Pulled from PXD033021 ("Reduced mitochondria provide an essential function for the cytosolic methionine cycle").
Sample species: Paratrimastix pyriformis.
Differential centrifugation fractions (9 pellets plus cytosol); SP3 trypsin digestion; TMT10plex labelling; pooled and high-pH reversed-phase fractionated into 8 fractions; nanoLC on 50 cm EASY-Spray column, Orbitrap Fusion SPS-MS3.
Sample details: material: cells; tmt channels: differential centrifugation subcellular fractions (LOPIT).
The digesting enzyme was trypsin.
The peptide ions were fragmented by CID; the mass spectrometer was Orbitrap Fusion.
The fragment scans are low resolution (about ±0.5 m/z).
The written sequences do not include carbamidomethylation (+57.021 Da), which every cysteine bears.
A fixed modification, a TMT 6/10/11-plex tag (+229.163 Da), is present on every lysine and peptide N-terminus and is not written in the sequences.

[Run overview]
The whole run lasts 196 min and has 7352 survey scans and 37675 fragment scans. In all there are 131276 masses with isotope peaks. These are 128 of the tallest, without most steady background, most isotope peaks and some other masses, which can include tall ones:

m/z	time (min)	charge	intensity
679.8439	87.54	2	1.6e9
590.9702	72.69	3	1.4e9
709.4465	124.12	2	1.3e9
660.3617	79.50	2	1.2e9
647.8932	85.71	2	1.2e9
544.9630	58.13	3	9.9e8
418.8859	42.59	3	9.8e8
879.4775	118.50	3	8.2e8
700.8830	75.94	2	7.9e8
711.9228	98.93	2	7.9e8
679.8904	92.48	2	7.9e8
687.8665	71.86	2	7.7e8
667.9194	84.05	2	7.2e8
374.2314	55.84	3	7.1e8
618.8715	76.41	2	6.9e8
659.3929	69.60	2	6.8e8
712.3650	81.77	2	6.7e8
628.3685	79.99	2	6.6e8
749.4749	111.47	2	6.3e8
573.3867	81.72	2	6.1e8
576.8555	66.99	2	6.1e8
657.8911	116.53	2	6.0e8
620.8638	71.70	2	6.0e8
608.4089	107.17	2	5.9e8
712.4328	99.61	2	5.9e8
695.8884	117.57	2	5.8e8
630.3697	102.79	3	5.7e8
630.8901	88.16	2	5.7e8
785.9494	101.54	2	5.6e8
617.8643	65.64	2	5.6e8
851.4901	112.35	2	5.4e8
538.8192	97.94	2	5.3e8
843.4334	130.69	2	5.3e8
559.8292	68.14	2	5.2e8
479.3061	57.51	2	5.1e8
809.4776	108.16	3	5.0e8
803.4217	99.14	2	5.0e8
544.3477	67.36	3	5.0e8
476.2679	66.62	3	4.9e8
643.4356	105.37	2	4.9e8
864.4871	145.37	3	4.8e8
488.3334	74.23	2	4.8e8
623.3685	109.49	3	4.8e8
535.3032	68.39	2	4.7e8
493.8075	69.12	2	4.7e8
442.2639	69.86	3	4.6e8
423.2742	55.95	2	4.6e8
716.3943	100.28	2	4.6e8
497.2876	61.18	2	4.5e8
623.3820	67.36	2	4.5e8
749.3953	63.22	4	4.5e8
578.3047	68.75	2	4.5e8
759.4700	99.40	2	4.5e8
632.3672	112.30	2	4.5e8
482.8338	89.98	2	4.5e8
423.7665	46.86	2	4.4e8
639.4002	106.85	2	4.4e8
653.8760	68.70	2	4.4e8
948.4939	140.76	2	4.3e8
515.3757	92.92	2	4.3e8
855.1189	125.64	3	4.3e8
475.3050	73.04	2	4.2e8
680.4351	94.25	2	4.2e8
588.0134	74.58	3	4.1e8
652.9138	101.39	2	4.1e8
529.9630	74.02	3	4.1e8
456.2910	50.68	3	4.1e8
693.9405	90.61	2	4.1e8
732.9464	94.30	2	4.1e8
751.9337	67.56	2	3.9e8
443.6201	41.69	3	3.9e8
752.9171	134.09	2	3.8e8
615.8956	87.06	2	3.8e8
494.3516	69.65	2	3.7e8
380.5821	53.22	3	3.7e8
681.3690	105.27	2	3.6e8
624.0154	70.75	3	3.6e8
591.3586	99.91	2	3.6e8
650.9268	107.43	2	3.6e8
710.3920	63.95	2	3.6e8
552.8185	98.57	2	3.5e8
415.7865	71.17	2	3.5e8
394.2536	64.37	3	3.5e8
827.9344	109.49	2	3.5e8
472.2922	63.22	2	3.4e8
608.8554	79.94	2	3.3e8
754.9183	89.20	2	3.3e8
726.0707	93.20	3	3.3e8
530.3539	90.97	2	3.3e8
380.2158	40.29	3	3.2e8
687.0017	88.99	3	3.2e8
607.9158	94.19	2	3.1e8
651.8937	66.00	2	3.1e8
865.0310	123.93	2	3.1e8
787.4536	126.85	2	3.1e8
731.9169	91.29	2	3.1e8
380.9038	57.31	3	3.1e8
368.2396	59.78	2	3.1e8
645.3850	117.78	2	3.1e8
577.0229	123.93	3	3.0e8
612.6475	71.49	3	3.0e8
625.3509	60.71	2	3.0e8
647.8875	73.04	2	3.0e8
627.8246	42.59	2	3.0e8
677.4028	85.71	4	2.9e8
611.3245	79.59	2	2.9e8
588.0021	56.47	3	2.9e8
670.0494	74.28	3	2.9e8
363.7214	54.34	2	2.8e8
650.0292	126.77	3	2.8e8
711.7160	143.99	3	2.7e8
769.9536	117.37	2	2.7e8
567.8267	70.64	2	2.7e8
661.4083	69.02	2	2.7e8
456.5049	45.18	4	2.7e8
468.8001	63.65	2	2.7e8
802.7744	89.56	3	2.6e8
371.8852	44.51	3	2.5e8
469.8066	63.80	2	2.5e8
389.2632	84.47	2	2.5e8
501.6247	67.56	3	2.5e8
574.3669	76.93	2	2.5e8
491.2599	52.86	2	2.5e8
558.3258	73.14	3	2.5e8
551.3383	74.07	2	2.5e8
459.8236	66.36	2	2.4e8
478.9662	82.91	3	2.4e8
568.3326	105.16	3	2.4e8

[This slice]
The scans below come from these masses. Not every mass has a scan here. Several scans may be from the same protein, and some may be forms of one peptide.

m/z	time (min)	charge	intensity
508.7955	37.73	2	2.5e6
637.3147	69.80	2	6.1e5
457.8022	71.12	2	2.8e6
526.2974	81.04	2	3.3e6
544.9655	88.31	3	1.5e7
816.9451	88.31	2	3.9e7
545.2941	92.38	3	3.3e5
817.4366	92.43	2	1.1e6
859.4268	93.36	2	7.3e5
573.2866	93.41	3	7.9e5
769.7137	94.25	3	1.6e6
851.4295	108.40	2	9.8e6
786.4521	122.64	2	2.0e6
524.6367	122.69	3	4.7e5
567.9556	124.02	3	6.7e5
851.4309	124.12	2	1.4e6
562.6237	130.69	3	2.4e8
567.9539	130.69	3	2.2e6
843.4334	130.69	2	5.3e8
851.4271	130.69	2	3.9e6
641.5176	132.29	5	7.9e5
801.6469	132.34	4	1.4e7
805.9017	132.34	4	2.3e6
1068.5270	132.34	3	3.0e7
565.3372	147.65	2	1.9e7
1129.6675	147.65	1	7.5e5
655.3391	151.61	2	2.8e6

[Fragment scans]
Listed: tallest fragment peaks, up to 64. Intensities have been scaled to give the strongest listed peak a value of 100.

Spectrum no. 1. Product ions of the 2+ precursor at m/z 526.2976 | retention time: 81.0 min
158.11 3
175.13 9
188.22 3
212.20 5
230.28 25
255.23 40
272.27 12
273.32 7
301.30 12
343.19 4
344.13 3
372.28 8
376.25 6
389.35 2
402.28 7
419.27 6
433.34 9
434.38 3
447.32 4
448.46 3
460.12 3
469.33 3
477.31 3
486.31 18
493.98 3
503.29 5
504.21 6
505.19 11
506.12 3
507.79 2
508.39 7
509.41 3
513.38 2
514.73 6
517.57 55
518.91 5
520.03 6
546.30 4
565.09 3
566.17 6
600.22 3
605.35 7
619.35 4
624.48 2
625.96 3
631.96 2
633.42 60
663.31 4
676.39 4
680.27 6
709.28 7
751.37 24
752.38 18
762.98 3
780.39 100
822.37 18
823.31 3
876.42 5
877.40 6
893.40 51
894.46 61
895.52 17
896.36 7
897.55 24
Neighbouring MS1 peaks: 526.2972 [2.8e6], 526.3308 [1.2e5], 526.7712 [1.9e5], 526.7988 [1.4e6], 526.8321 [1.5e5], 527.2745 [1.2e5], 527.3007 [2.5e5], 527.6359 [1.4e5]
Proposed peptide: AANFFPR (prob. 99%)
Peaks accounted for:
y1: 175.13
y2: 272.27
y3: 419.27
y6: 751.37
y6^2: 376.25
b1: 301.30
b2: 372.28
b3: 486.31
b4: 633.42
b5: 780.39
y1-17: 158.11
y3-17: 402.28
y5-17: 663.31
b3-17: 469.33
a4: 605.35
precursor-18^2: 517.57

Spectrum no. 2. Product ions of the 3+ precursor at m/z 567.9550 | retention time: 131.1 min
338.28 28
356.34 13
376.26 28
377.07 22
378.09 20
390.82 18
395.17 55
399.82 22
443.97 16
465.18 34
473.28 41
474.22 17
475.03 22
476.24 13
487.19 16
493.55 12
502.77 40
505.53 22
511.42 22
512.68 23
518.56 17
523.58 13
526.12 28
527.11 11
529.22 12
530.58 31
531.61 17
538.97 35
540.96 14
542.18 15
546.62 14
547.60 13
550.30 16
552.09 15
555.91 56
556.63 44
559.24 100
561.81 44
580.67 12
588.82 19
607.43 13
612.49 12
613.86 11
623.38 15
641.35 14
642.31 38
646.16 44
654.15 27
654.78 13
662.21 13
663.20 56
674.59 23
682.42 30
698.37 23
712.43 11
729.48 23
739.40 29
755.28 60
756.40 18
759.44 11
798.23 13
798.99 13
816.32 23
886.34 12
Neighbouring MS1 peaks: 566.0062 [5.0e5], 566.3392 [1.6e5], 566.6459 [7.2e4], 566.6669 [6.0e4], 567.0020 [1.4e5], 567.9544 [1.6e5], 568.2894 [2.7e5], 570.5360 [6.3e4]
Proposed peptide: LDALSSMGGVM(ox)GYR (prob. 98%)
Peaks accounted for:
y2: 338.28
y3: 395.17
y4: 542.18
y5: 641.35
y6: 698.37
y7: 755.28
y8: 886.34
y8^2: 443.97
y9^2: 487.19
y10^2: 530.58
b3: 529.22
b4: 642.31
b5: 729.48
b6: 816.32
b8^2: 502.77
b7-18^2: 465.18
y7+i: 756.40

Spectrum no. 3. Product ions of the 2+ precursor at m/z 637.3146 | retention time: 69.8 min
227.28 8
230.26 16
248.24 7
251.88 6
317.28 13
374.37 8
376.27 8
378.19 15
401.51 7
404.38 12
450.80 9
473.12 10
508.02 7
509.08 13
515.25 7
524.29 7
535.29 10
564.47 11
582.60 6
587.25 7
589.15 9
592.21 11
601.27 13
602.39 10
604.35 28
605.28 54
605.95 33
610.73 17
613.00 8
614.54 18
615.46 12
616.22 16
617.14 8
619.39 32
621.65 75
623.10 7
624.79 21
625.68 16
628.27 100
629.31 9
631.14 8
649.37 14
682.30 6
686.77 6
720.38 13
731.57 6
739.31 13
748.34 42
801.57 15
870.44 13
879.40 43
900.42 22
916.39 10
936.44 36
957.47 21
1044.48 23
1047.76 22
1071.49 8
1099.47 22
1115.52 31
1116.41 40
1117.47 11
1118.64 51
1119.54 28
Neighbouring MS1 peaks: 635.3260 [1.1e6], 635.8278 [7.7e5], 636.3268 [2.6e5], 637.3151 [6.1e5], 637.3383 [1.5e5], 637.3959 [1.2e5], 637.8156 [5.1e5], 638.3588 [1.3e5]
Proposed peptide: SSMGGVMGYR (prob. 99%)
Peaks accounted for:
y6: 682.30
y7: 739.31
y8: 870.44
y9: 957.47
b1: 317.28
b3: 535.29
b4: 592.21
b5: 649.37
b6: 748.34
b7: 879.40
b8: 936.44
b9: 1099.47
y3-17: 378.19
a2: 376.27
a6: 720.38
a9: 1071.49
precursor-18^2: 628.27

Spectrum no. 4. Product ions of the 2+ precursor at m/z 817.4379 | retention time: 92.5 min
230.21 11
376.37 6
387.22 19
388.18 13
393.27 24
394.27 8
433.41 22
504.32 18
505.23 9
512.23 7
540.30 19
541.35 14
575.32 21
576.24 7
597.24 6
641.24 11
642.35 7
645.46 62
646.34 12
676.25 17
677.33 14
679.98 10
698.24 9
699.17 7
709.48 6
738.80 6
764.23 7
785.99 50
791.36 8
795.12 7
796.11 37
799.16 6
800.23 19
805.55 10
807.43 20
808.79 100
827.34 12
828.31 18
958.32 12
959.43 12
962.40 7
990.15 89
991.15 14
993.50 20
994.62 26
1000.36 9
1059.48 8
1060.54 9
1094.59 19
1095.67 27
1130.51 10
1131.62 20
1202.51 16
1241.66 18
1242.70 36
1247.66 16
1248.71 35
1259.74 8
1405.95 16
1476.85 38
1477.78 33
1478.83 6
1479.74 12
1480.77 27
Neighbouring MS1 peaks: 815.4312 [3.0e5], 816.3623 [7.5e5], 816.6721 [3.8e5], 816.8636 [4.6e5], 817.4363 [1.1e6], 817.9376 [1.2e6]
Proposed peptide: YFTGQ(deam)MTAAGK (prob. 98%)
Peaks accounted for:
y1: 376.37
y2: 433.41
y3: 504.32
y4: 575.32
y6: 807.43
y8: 993.50
y9: 1094.59
y10: 1241.66
b1: 393.27
b2: 540.30
b3: 641.24
b4: 698.24
b5: 827.34
b6: 958.32
b7: 1059.48
b8: 1130.51
a2: 512.23
precursor-18^2: 808.79
b1+i: 394.27
y4+i: 576.24

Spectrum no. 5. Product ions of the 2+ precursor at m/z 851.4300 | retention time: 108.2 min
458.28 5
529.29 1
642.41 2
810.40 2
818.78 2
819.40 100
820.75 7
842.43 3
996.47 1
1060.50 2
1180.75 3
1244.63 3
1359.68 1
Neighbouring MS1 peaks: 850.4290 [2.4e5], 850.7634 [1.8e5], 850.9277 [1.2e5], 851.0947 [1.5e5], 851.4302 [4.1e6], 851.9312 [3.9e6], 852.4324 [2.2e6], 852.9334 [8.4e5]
Proposed peptide: LDALSSM(ox)GGVMGYR (prob. 50%) or LDALSSMGGVM(ox)GYR (prob. 40%)
Same sequence; the site is what is uncertain.
Fragments explained for the first candidate:
y12: 1244.63
b2: 458.28
b3: 529.29
b4: 642.41
precursor-18^2: 842.43

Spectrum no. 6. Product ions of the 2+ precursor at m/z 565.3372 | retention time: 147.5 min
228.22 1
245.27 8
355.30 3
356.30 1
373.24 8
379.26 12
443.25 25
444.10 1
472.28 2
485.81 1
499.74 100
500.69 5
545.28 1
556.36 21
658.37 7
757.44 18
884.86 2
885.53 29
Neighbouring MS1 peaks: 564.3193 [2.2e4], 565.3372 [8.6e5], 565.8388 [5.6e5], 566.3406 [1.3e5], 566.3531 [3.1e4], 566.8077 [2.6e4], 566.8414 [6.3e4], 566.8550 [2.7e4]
Proposed peptide: DAELVQLL (prob. 99%)
Peaks accounted for:
y2: 245.27
y3: 373.24
b3: 545.28
b4: 658.37
b5: 757.44
b6: 885.53
y3-18: 355.30
precursor-18^2: 556.36

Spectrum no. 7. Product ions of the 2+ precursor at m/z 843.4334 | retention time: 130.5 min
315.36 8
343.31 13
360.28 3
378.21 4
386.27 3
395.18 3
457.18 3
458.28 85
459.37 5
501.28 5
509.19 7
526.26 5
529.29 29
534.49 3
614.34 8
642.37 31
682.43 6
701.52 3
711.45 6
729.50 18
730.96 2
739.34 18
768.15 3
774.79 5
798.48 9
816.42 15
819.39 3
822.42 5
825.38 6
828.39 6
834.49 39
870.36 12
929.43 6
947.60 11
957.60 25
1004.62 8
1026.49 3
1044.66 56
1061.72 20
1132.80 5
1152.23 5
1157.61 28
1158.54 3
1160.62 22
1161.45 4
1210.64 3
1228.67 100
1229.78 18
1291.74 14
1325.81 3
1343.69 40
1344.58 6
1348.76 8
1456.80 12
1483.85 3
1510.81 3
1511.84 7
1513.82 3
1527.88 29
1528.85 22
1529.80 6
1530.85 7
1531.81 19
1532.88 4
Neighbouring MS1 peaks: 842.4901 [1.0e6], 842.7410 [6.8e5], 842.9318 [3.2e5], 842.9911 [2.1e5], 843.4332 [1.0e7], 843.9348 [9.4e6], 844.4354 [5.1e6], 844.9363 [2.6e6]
Relative to scan 2, the neutral mass is about 15.99 Da lighter. Recurring here: scan 2's b3, b4, b5, b6 and y3. Moved by the same mass: scan 2's y4 to 526.26, y6 to 682.43, y7 to 739.34, y8 to 870.36.
Proposed peptide: LDALSSMGGVMGYR (prob. 99%)
Peaks accounted for:
y3: 395.18
y4: 526.26
y6: 682.43
y7: 739.34
y8: 870.36
y9: 957.60
y10: 1044.66
y11: 1157.61
y12: 1228.67
y13: 1343.69
b1: 343.31
b2: 458.28
b3: 529.29
b4: 642.37
b5: 729.50
b6: 816.42
b7: 947.60
b8: 1004.62
b9: 1061.72
b10: 1160.62
b11: 1291.74
b12: 1348.76
b13: 1511.84
y3-17: 378.21
y4-17: 509.19
y10-18: 1026.49
y12-18: 1210.64
b5-18: 711.45
b6-18: 798.48
b7-18: 929.43
a1: 315.36
a3: 501.28
a4: 614.34
a5: 701.52
a13: 1483.85
precursor-18^2: 834.49
b2+i: 459.37
y11+i: 1158.54
b10+i: 1161.45
y12+i: 1229.78
y13+i: 1344.58

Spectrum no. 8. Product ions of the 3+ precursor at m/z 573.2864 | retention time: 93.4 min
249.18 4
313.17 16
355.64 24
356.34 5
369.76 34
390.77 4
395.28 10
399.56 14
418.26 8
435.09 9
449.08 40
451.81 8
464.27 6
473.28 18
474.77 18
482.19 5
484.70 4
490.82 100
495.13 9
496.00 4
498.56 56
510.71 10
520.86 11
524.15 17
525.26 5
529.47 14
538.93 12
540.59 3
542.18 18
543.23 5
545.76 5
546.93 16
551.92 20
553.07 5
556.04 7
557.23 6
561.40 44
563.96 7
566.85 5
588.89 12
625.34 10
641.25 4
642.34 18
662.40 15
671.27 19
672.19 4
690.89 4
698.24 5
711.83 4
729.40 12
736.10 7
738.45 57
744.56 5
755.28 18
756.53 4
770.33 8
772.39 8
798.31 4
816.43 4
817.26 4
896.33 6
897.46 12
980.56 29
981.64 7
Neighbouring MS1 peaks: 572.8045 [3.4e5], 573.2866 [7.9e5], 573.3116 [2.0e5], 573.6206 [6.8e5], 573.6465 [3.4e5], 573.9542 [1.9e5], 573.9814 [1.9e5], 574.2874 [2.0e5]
Against scan 2, this peptide measures about 15.99 Da heavier. Recurring here: scan 2's b4, b5, b6, y3, y4, y5, y6 and y7. Moved by the same mass, divided by the ion's charge: that scan's b8^2 to 510.71, y8^2 to 451.81, y9^2 to 495.13, y10^2 to 538.93.
Proposed peptide: LDALSSM(ox)GGVM(ox)GYR (prob. 99%)
Peaks accounted for:
y3: 395.28
y4: 542.18
y5: 641.25
y6: 698.24
y7: 755.28
y8^2: 451.81
y9^2: 495.13
y10^2: 538.93
b4: 642.34
b5: 729.40
b6: 816.43
b7^2: 482.19
b8^2: 510.71
b10^2: 588.89
b11^2: 662.40
b12^2: 690.89
b13^2: 772.39
y4-18: 524.15
b7-18^2: 473.28
y4-18+i: 525.26
y4+i: 543.23

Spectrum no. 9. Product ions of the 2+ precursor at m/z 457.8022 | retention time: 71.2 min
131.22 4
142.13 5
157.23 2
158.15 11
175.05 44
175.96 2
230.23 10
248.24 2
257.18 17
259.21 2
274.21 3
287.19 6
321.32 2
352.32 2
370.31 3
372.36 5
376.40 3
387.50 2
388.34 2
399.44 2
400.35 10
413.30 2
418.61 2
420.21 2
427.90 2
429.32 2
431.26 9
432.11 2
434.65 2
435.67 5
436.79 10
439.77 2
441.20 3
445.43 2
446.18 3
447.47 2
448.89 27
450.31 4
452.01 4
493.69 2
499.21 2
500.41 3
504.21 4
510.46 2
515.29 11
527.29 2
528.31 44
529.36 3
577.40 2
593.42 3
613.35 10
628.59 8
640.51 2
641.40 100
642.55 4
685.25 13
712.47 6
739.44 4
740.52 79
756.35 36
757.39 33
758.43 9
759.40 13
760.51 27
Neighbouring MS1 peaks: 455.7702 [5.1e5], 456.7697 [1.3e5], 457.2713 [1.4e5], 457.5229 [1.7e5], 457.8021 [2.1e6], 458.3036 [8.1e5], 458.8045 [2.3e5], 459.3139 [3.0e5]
Proposed peptide: GLGAIVR (prob. 70%)
Peaks accounted for:
y1: 175.05
y2: 274.21
y5: 515.29
b1: 287.19
b2: 400.35
b4: 528.31
b5: 641.40
b6: 740.52
y1-17: 158.15
y2-17: 257.18
y3-17: 370.31
y4-17: 441.20
a2: 372.36
a4: 500.41
a6: 712.47
precursor-18^2: 448.89
b4+i: 529.36
b5+i: 642.55

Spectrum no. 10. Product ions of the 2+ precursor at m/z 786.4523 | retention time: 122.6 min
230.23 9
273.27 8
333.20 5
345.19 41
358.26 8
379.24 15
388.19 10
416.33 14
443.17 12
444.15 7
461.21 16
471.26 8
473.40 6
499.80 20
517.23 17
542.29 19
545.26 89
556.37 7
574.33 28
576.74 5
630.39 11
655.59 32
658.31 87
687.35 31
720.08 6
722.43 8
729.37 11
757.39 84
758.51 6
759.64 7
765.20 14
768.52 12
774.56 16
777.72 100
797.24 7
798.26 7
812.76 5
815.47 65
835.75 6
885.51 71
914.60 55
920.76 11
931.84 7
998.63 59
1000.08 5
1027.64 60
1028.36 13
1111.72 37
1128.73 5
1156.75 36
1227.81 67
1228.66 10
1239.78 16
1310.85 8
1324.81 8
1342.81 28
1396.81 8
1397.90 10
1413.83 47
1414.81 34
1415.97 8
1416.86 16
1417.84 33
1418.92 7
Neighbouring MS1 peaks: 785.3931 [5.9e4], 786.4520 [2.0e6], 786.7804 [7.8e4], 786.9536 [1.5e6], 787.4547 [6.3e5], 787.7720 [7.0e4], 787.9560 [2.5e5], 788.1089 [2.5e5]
Relative to scan 6, the neutral mass is about 442.23 Da heavier. The peaks in common include that scan's b3, b4, b5 and b6. Moved by the same mass: scan 6's y2 to 687.35 (y6 here), y3 to 815.47 (y7 here).
Proposed peptide: DAELVQLLQASR (prob. 99%)
Peaks accounted for:
y3: 333.20
y4: 461.21
y5: 574.33
y6: 687.35
y7: 815.47
y8: 914.60
y9: 1027.64
y10: 1156.75
y11: 1227.81
b1: 345.19
b2: 416.33
b3: 545.26
b4: 658.31
b5: 757.39
b6: 885.51
b7: 998.63
b8: 1111.72
b9: 1239.78
b10: 1310.85
b11: 1397.90
y4-18: 443.17
y5-18: 556.37
a2: 388.19
a3: 517.23
a4: 630.39
a5: 729.37
precursor-18^2: 777.72
b5+i: 758.51
y11+i: 1228.66

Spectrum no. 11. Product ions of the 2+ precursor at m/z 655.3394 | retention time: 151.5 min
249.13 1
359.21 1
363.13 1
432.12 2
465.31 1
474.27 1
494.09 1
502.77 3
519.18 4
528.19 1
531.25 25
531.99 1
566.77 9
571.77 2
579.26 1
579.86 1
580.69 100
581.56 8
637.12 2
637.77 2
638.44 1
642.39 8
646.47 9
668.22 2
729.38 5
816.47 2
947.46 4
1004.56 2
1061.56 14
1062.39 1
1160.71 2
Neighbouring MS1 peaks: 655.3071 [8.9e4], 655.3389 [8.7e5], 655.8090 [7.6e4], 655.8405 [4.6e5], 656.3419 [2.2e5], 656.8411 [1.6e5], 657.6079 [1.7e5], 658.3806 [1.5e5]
Against scan 7, the neutral mass is about 376.19 Da lighter. Shared peaks include that scan's b4, b5, b6, b7, b8 and b9. Moved by the same mass: scan 7's y7 to 363.13 (y4 here), y10 to 668.22 (y7 here).
Proposed peptide: LDALSSMGGVM (prob. 99%)
Peaks accounted for:
y2: 249.13
y4: 363.13
y7: 668.22
b4: 642.39
b5: 729.38
b6: 816.47
b7: 947.46
b8: 1004.56
b9: 1061.56
precursor-18^2: 646.47
b9+i: 1062.39

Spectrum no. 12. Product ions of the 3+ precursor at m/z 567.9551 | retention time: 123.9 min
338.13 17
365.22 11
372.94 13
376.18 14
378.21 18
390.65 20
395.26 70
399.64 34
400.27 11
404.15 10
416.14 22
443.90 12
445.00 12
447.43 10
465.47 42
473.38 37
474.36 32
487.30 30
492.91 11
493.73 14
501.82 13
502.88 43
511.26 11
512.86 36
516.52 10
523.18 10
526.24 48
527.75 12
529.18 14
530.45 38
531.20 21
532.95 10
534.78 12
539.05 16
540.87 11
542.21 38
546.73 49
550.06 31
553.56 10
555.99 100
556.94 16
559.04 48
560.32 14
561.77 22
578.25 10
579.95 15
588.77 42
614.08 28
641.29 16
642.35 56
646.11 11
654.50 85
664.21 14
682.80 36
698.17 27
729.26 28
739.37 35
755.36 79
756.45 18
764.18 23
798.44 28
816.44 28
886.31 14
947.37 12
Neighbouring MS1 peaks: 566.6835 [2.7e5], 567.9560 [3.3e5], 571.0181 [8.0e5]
Same precursor as scan 2, but 7 min earlier. Shared peaks include that scan's y3, y4, y5, y6, y7, y8, y8^2 and y9^2.
Proposed peptide: LDALSSMGGVM(ox)GYR (prob. 90%) or LDALSSM(ox)GGVMGYR (prob. 5%)
Same sequence; the site is what is uncertain.
Fragments explained for the first candidate:
y2: 338.13
y3: 395.26
y4: 542.21
y5: 641.29
y6: 698.17
y7: 755.36
y8: 886.31
y8^2: 443.90
y9^2: 487.30
b4: 642.35
b6: 816.44
b8^2: 502.88
b11^2: 654.50
b12^2: 682.80
b3-18: 511.26
b6-18: 798.44
b7-18^2: 465.47
b9^2 or y10^2: 531.20
y7+i: 756.45

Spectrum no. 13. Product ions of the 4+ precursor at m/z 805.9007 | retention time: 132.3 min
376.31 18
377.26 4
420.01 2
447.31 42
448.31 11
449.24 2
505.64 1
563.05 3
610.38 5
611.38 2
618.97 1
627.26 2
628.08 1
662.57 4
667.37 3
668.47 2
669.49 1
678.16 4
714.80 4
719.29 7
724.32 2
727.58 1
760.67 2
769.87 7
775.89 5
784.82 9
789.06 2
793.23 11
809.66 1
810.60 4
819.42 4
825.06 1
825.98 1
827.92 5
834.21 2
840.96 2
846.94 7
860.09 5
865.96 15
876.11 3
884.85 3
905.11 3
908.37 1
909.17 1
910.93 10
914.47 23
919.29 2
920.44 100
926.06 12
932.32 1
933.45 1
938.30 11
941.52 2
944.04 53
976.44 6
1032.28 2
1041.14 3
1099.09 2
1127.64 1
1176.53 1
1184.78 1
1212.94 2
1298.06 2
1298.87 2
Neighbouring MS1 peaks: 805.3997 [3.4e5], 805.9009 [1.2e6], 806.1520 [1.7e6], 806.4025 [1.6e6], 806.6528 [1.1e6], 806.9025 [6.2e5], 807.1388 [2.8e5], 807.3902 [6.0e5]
Proposed peptide: DQIESM(ox)GGEFLTVNVTEDGN(deam)GGGGYAK (prob. 70%) or DQIESM(ox)GGEFLTVNVTEDGNGGGGYAK at M+1 (prob. 15%)
The extra dalton could be deamidation or an isotope peak.
Fragments explained for the first candidate:
y1: 376.31
y2: 447.31
y3: 610.38
y4: 667.37
y5: 724.32
y14^2: 784.82
y16^2: 884.85
y14-18^2: 775.89
y1+i: 377.26
y2+i: 448.31
y3+i: 611.38

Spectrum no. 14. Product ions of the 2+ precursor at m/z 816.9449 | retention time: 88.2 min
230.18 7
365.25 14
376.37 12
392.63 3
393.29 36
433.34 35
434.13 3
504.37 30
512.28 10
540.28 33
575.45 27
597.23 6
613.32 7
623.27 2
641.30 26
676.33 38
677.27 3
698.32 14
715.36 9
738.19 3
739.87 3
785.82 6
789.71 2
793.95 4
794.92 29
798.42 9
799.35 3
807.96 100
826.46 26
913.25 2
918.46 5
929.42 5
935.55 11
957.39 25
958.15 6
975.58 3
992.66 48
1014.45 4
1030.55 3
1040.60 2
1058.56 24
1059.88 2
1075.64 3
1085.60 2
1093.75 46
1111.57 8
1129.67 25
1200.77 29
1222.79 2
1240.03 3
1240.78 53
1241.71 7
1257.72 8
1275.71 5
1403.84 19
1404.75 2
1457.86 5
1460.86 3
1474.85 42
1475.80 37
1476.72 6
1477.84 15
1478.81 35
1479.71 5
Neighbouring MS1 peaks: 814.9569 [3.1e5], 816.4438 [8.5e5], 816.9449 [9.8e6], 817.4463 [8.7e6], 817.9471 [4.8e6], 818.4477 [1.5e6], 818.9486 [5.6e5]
Relative to scan 4, the neutral mass is about 0.99 Da lighter. Shared peaks include scan 4's b1, b2, b3, b4, y1, y2, y3 and y4.
Proposed peptide: YFTGQMTAAGK (prob. 99%)
Peaks accounted for:
y1: 376.37
y2: 433.34
y3: 504.37
y4: 575.45
y5: 676.33
y7: 935.55
y8: 992.66
y9: 1093.75
y10: 1240.78
b1: 393.29
b2: 540.28
b3: 641.30
b4: 698.32
b5: 826.46
b6: 957.39
b7: 1058.56
b8: 1129.67
b9: 1200.77
b10: 1257.72
y7-17: 918.46
y8-17: 975.58
y9-18: 1075.64
y10-18: 1222.79
b3-18: 623.27
b7-18: 1040.60
b8-18: 1111.57
a1: 365.25
a2: 512.28
a3: 613.32
a5: 798.42
a7: 1030.55
precursor-18^2: 807.96
y5+i: 677.27
y10+i: 1241.71

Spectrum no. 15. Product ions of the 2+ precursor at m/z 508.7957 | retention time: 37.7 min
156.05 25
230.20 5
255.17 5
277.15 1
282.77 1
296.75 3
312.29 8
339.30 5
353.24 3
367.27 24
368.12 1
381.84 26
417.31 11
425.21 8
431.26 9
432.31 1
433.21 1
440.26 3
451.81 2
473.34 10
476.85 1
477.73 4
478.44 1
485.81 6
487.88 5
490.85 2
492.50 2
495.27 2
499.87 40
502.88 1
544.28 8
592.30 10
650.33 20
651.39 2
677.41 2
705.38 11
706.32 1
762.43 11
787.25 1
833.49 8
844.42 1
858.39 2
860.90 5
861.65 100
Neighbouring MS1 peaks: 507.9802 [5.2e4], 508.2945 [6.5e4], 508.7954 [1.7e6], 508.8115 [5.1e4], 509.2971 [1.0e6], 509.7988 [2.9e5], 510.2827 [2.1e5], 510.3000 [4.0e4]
Proposed peptide: HPQLGVH (prob. 99%)
Peaks accounted for:
y1: 156.05
y2: 255.17
y3: 312.29
y4: 425.21
y6: 650.33
b1: 367.27
b3: 592.30
b4: 705.38
b4^2: 353.24
b5: 762.43
b5^2: 381.84
b6: 861.65
b6^2: 431.26
a1: 339.30
a4: 677.41
a6: 833.49
precursor-18^2: 499.87
b1+i: 368.12
y6+i: 651.39
b4+i: 706.32

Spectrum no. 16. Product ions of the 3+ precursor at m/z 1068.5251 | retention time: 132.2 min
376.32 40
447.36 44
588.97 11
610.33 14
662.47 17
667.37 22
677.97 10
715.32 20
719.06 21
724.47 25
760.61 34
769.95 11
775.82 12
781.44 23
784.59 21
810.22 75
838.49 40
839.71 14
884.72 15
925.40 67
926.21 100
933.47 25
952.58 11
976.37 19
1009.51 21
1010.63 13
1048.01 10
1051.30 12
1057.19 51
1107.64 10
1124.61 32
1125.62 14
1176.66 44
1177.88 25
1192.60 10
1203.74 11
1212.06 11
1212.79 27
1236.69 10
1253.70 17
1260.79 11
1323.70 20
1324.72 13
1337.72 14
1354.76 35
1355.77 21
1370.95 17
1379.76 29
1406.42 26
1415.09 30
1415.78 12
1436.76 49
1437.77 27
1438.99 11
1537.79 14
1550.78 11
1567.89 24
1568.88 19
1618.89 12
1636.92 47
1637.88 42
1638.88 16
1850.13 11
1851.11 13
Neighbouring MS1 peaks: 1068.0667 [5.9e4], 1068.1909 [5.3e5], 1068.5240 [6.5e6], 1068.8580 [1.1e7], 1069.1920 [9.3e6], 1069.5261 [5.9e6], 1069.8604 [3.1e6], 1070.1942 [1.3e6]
Proposed peptide: DQIESMGGEFLTVNVTEDGNGGGGYAK (prob. 99%)
Peaks accounted for:
y1: 376.32
y2: 447.36
y3: 610.33
y4: 667.37
y5: 724.47
y6: 781.44
y7: 838.49
y8: 952.58
y9: 1009.51
y10: 1124.61
y11: 1253.70
y12: 1354.76
y12^2: 677.97
y14: 1567.89
y14^2: 784.59
y16^2: 884.72
y20^2: 1107.64
b4: 715.32
b6: 933.47
b9: 1176.66
b9^2: 588.97
b10: 1323.70
b10^2: 662.47
b11: 1436.76
b12: 1537.79
b13: 1636.92
b15^2: 925.40
b16^2: 976.37
b21^2: 1212.06
b26^2: 1415.09
y12-17: 1337.72
y14-17: 1550.78
y22-18^2: 1192.60
b13-18: 1618.89
b13-18^2: 810.22
y9+i: 1010.63
y10+i: 1125.62
b10+i: 1324.72
y12+i: 1355.77
b11+i: 1437.77
y14+i: 1568.88
b13+i: 1637.88

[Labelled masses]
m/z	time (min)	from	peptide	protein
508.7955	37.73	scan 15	HPQLGVH	NAD(P) transhydrogenase, mitochondrial (B0F474)
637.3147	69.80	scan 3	SSMGGVMGYR	NAD(P) transhydrogenase, mitochondrial (B0F474)
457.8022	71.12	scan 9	GLGAIVR (uncertain)	NAD(P) transhydrogenase, mitochondrial (B0F474), if the peptide is right
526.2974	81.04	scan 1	AANFFPR	NAD(P) transhydrogenase, mitochondrial (B0F474)
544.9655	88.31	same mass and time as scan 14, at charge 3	YFTGQMTAAGK	NAD(P) transhydrogenase, mitochondrial (B0F474)
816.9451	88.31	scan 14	YFTGQMTAAGK	NAD(P) transhydrogenase, mitochondrial (B0F474)
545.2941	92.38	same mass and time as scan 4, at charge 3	YFTGQ(deam)MTAAGK	NAD(P) transhydrogenase, mitochondrial (B0F474)
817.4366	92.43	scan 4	YFTGQ(deam)MTAAGK	NAD(P) transhydrogenase, mitochondrial (B0F474)
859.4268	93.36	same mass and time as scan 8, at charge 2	LDALSSM(ox)GGVM(ox)GYR	NAD(P) transhydrogenase, mitochondrial (B0F474)
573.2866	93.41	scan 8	LDALSSM(ox)GGVM(ox)GYR	NAD(P) transhydrogenase, mitochondrial (B0F474)
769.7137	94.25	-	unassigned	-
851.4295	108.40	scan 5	LDALSSM(ox)GGVMGYR (site uncertain)	NAD(P) transhydrogenase, mitochondrial (B0F474)
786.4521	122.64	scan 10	DAELVQLLQASR	NAD(P) transhydrogenase, mitochondrial (B0F474)
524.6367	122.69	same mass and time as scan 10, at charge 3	DAELVQLLQASR	NAD(P) transhydrogenase, mitochondrial (B0F474)
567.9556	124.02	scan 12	LDALSSMGGVM(ox)GYR (site uncertain)	NAD(P) transhydrogenase, mitochondrial (B0F474)
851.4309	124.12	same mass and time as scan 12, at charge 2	LDALSSMGGVM(ox)GYR (site uncertain)	NAD(P) transhydrogenase, mitochondrial (B0F474)
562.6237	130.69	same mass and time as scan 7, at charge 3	LDALSSMGGVMGYR	NAD(P) transhydrogenase, mitochondrial (B0F474)
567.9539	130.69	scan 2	LDALSSMGGVM(ox)GYR	NAD(P) transhydrogenase, mitochondrial (B0F474)
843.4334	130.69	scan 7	LDALSSMGGVMGYR	NAD(P) transhydrogenase, mitochondrial (B0F474)
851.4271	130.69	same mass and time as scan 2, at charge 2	LDALSSMGGVM(ox)GYR	NAD(P) transhydrogenase, mitochondrial (B0F474)
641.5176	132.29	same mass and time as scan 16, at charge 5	DQIESMGGEFLTVNVTEDGNGGGGYAK	NAD(P) transhydrogenase, mitochondrial (B0F474)
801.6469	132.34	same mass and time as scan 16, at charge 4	DQIESMGGEFLTVNVTEDGNGGGGYAK	NAD(P) transhydrogenase, mitochondrial (B0F474)
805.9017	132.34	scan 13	DQIESM(ox)GGEFLTVNVTEDGN(deam)GGGGYAK (uncertain)	NAD(P) transhydrogenase, mitochondrial (B0F474)
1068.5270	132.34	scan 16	DQIESMGGEFLTVNVTEDGNGGGGYAK	NAD(P) transhydrogenase, mitochondrial (B0F474)
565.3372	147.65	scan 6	DAELVQLL	NAD(P) transhydrogenase, mitochondrial (B0F474)
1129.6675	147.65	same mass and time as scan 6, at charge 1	DAELVQLL	NAD(P) transhydrogenase, mitochondrial (B0F474)
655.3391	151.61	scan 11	LDALSSMGGVM	NAD(P) transhydrogenase, mitochondrial (B0F474)

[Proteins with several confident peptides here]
- Scans 1, 2, 3, 4, 5, 6, 7, 8, 10, 11, 12, 13, 14, 15 and 16: 9 peptides of NAD(P) transhydrogenase, mitochondrial (PAPYR_8461, B0F474). These scans cover residues 613-619, 639-650, 668-681, 686-703 and 743-769 of its 1151 residues. Scan 9 may belong here too.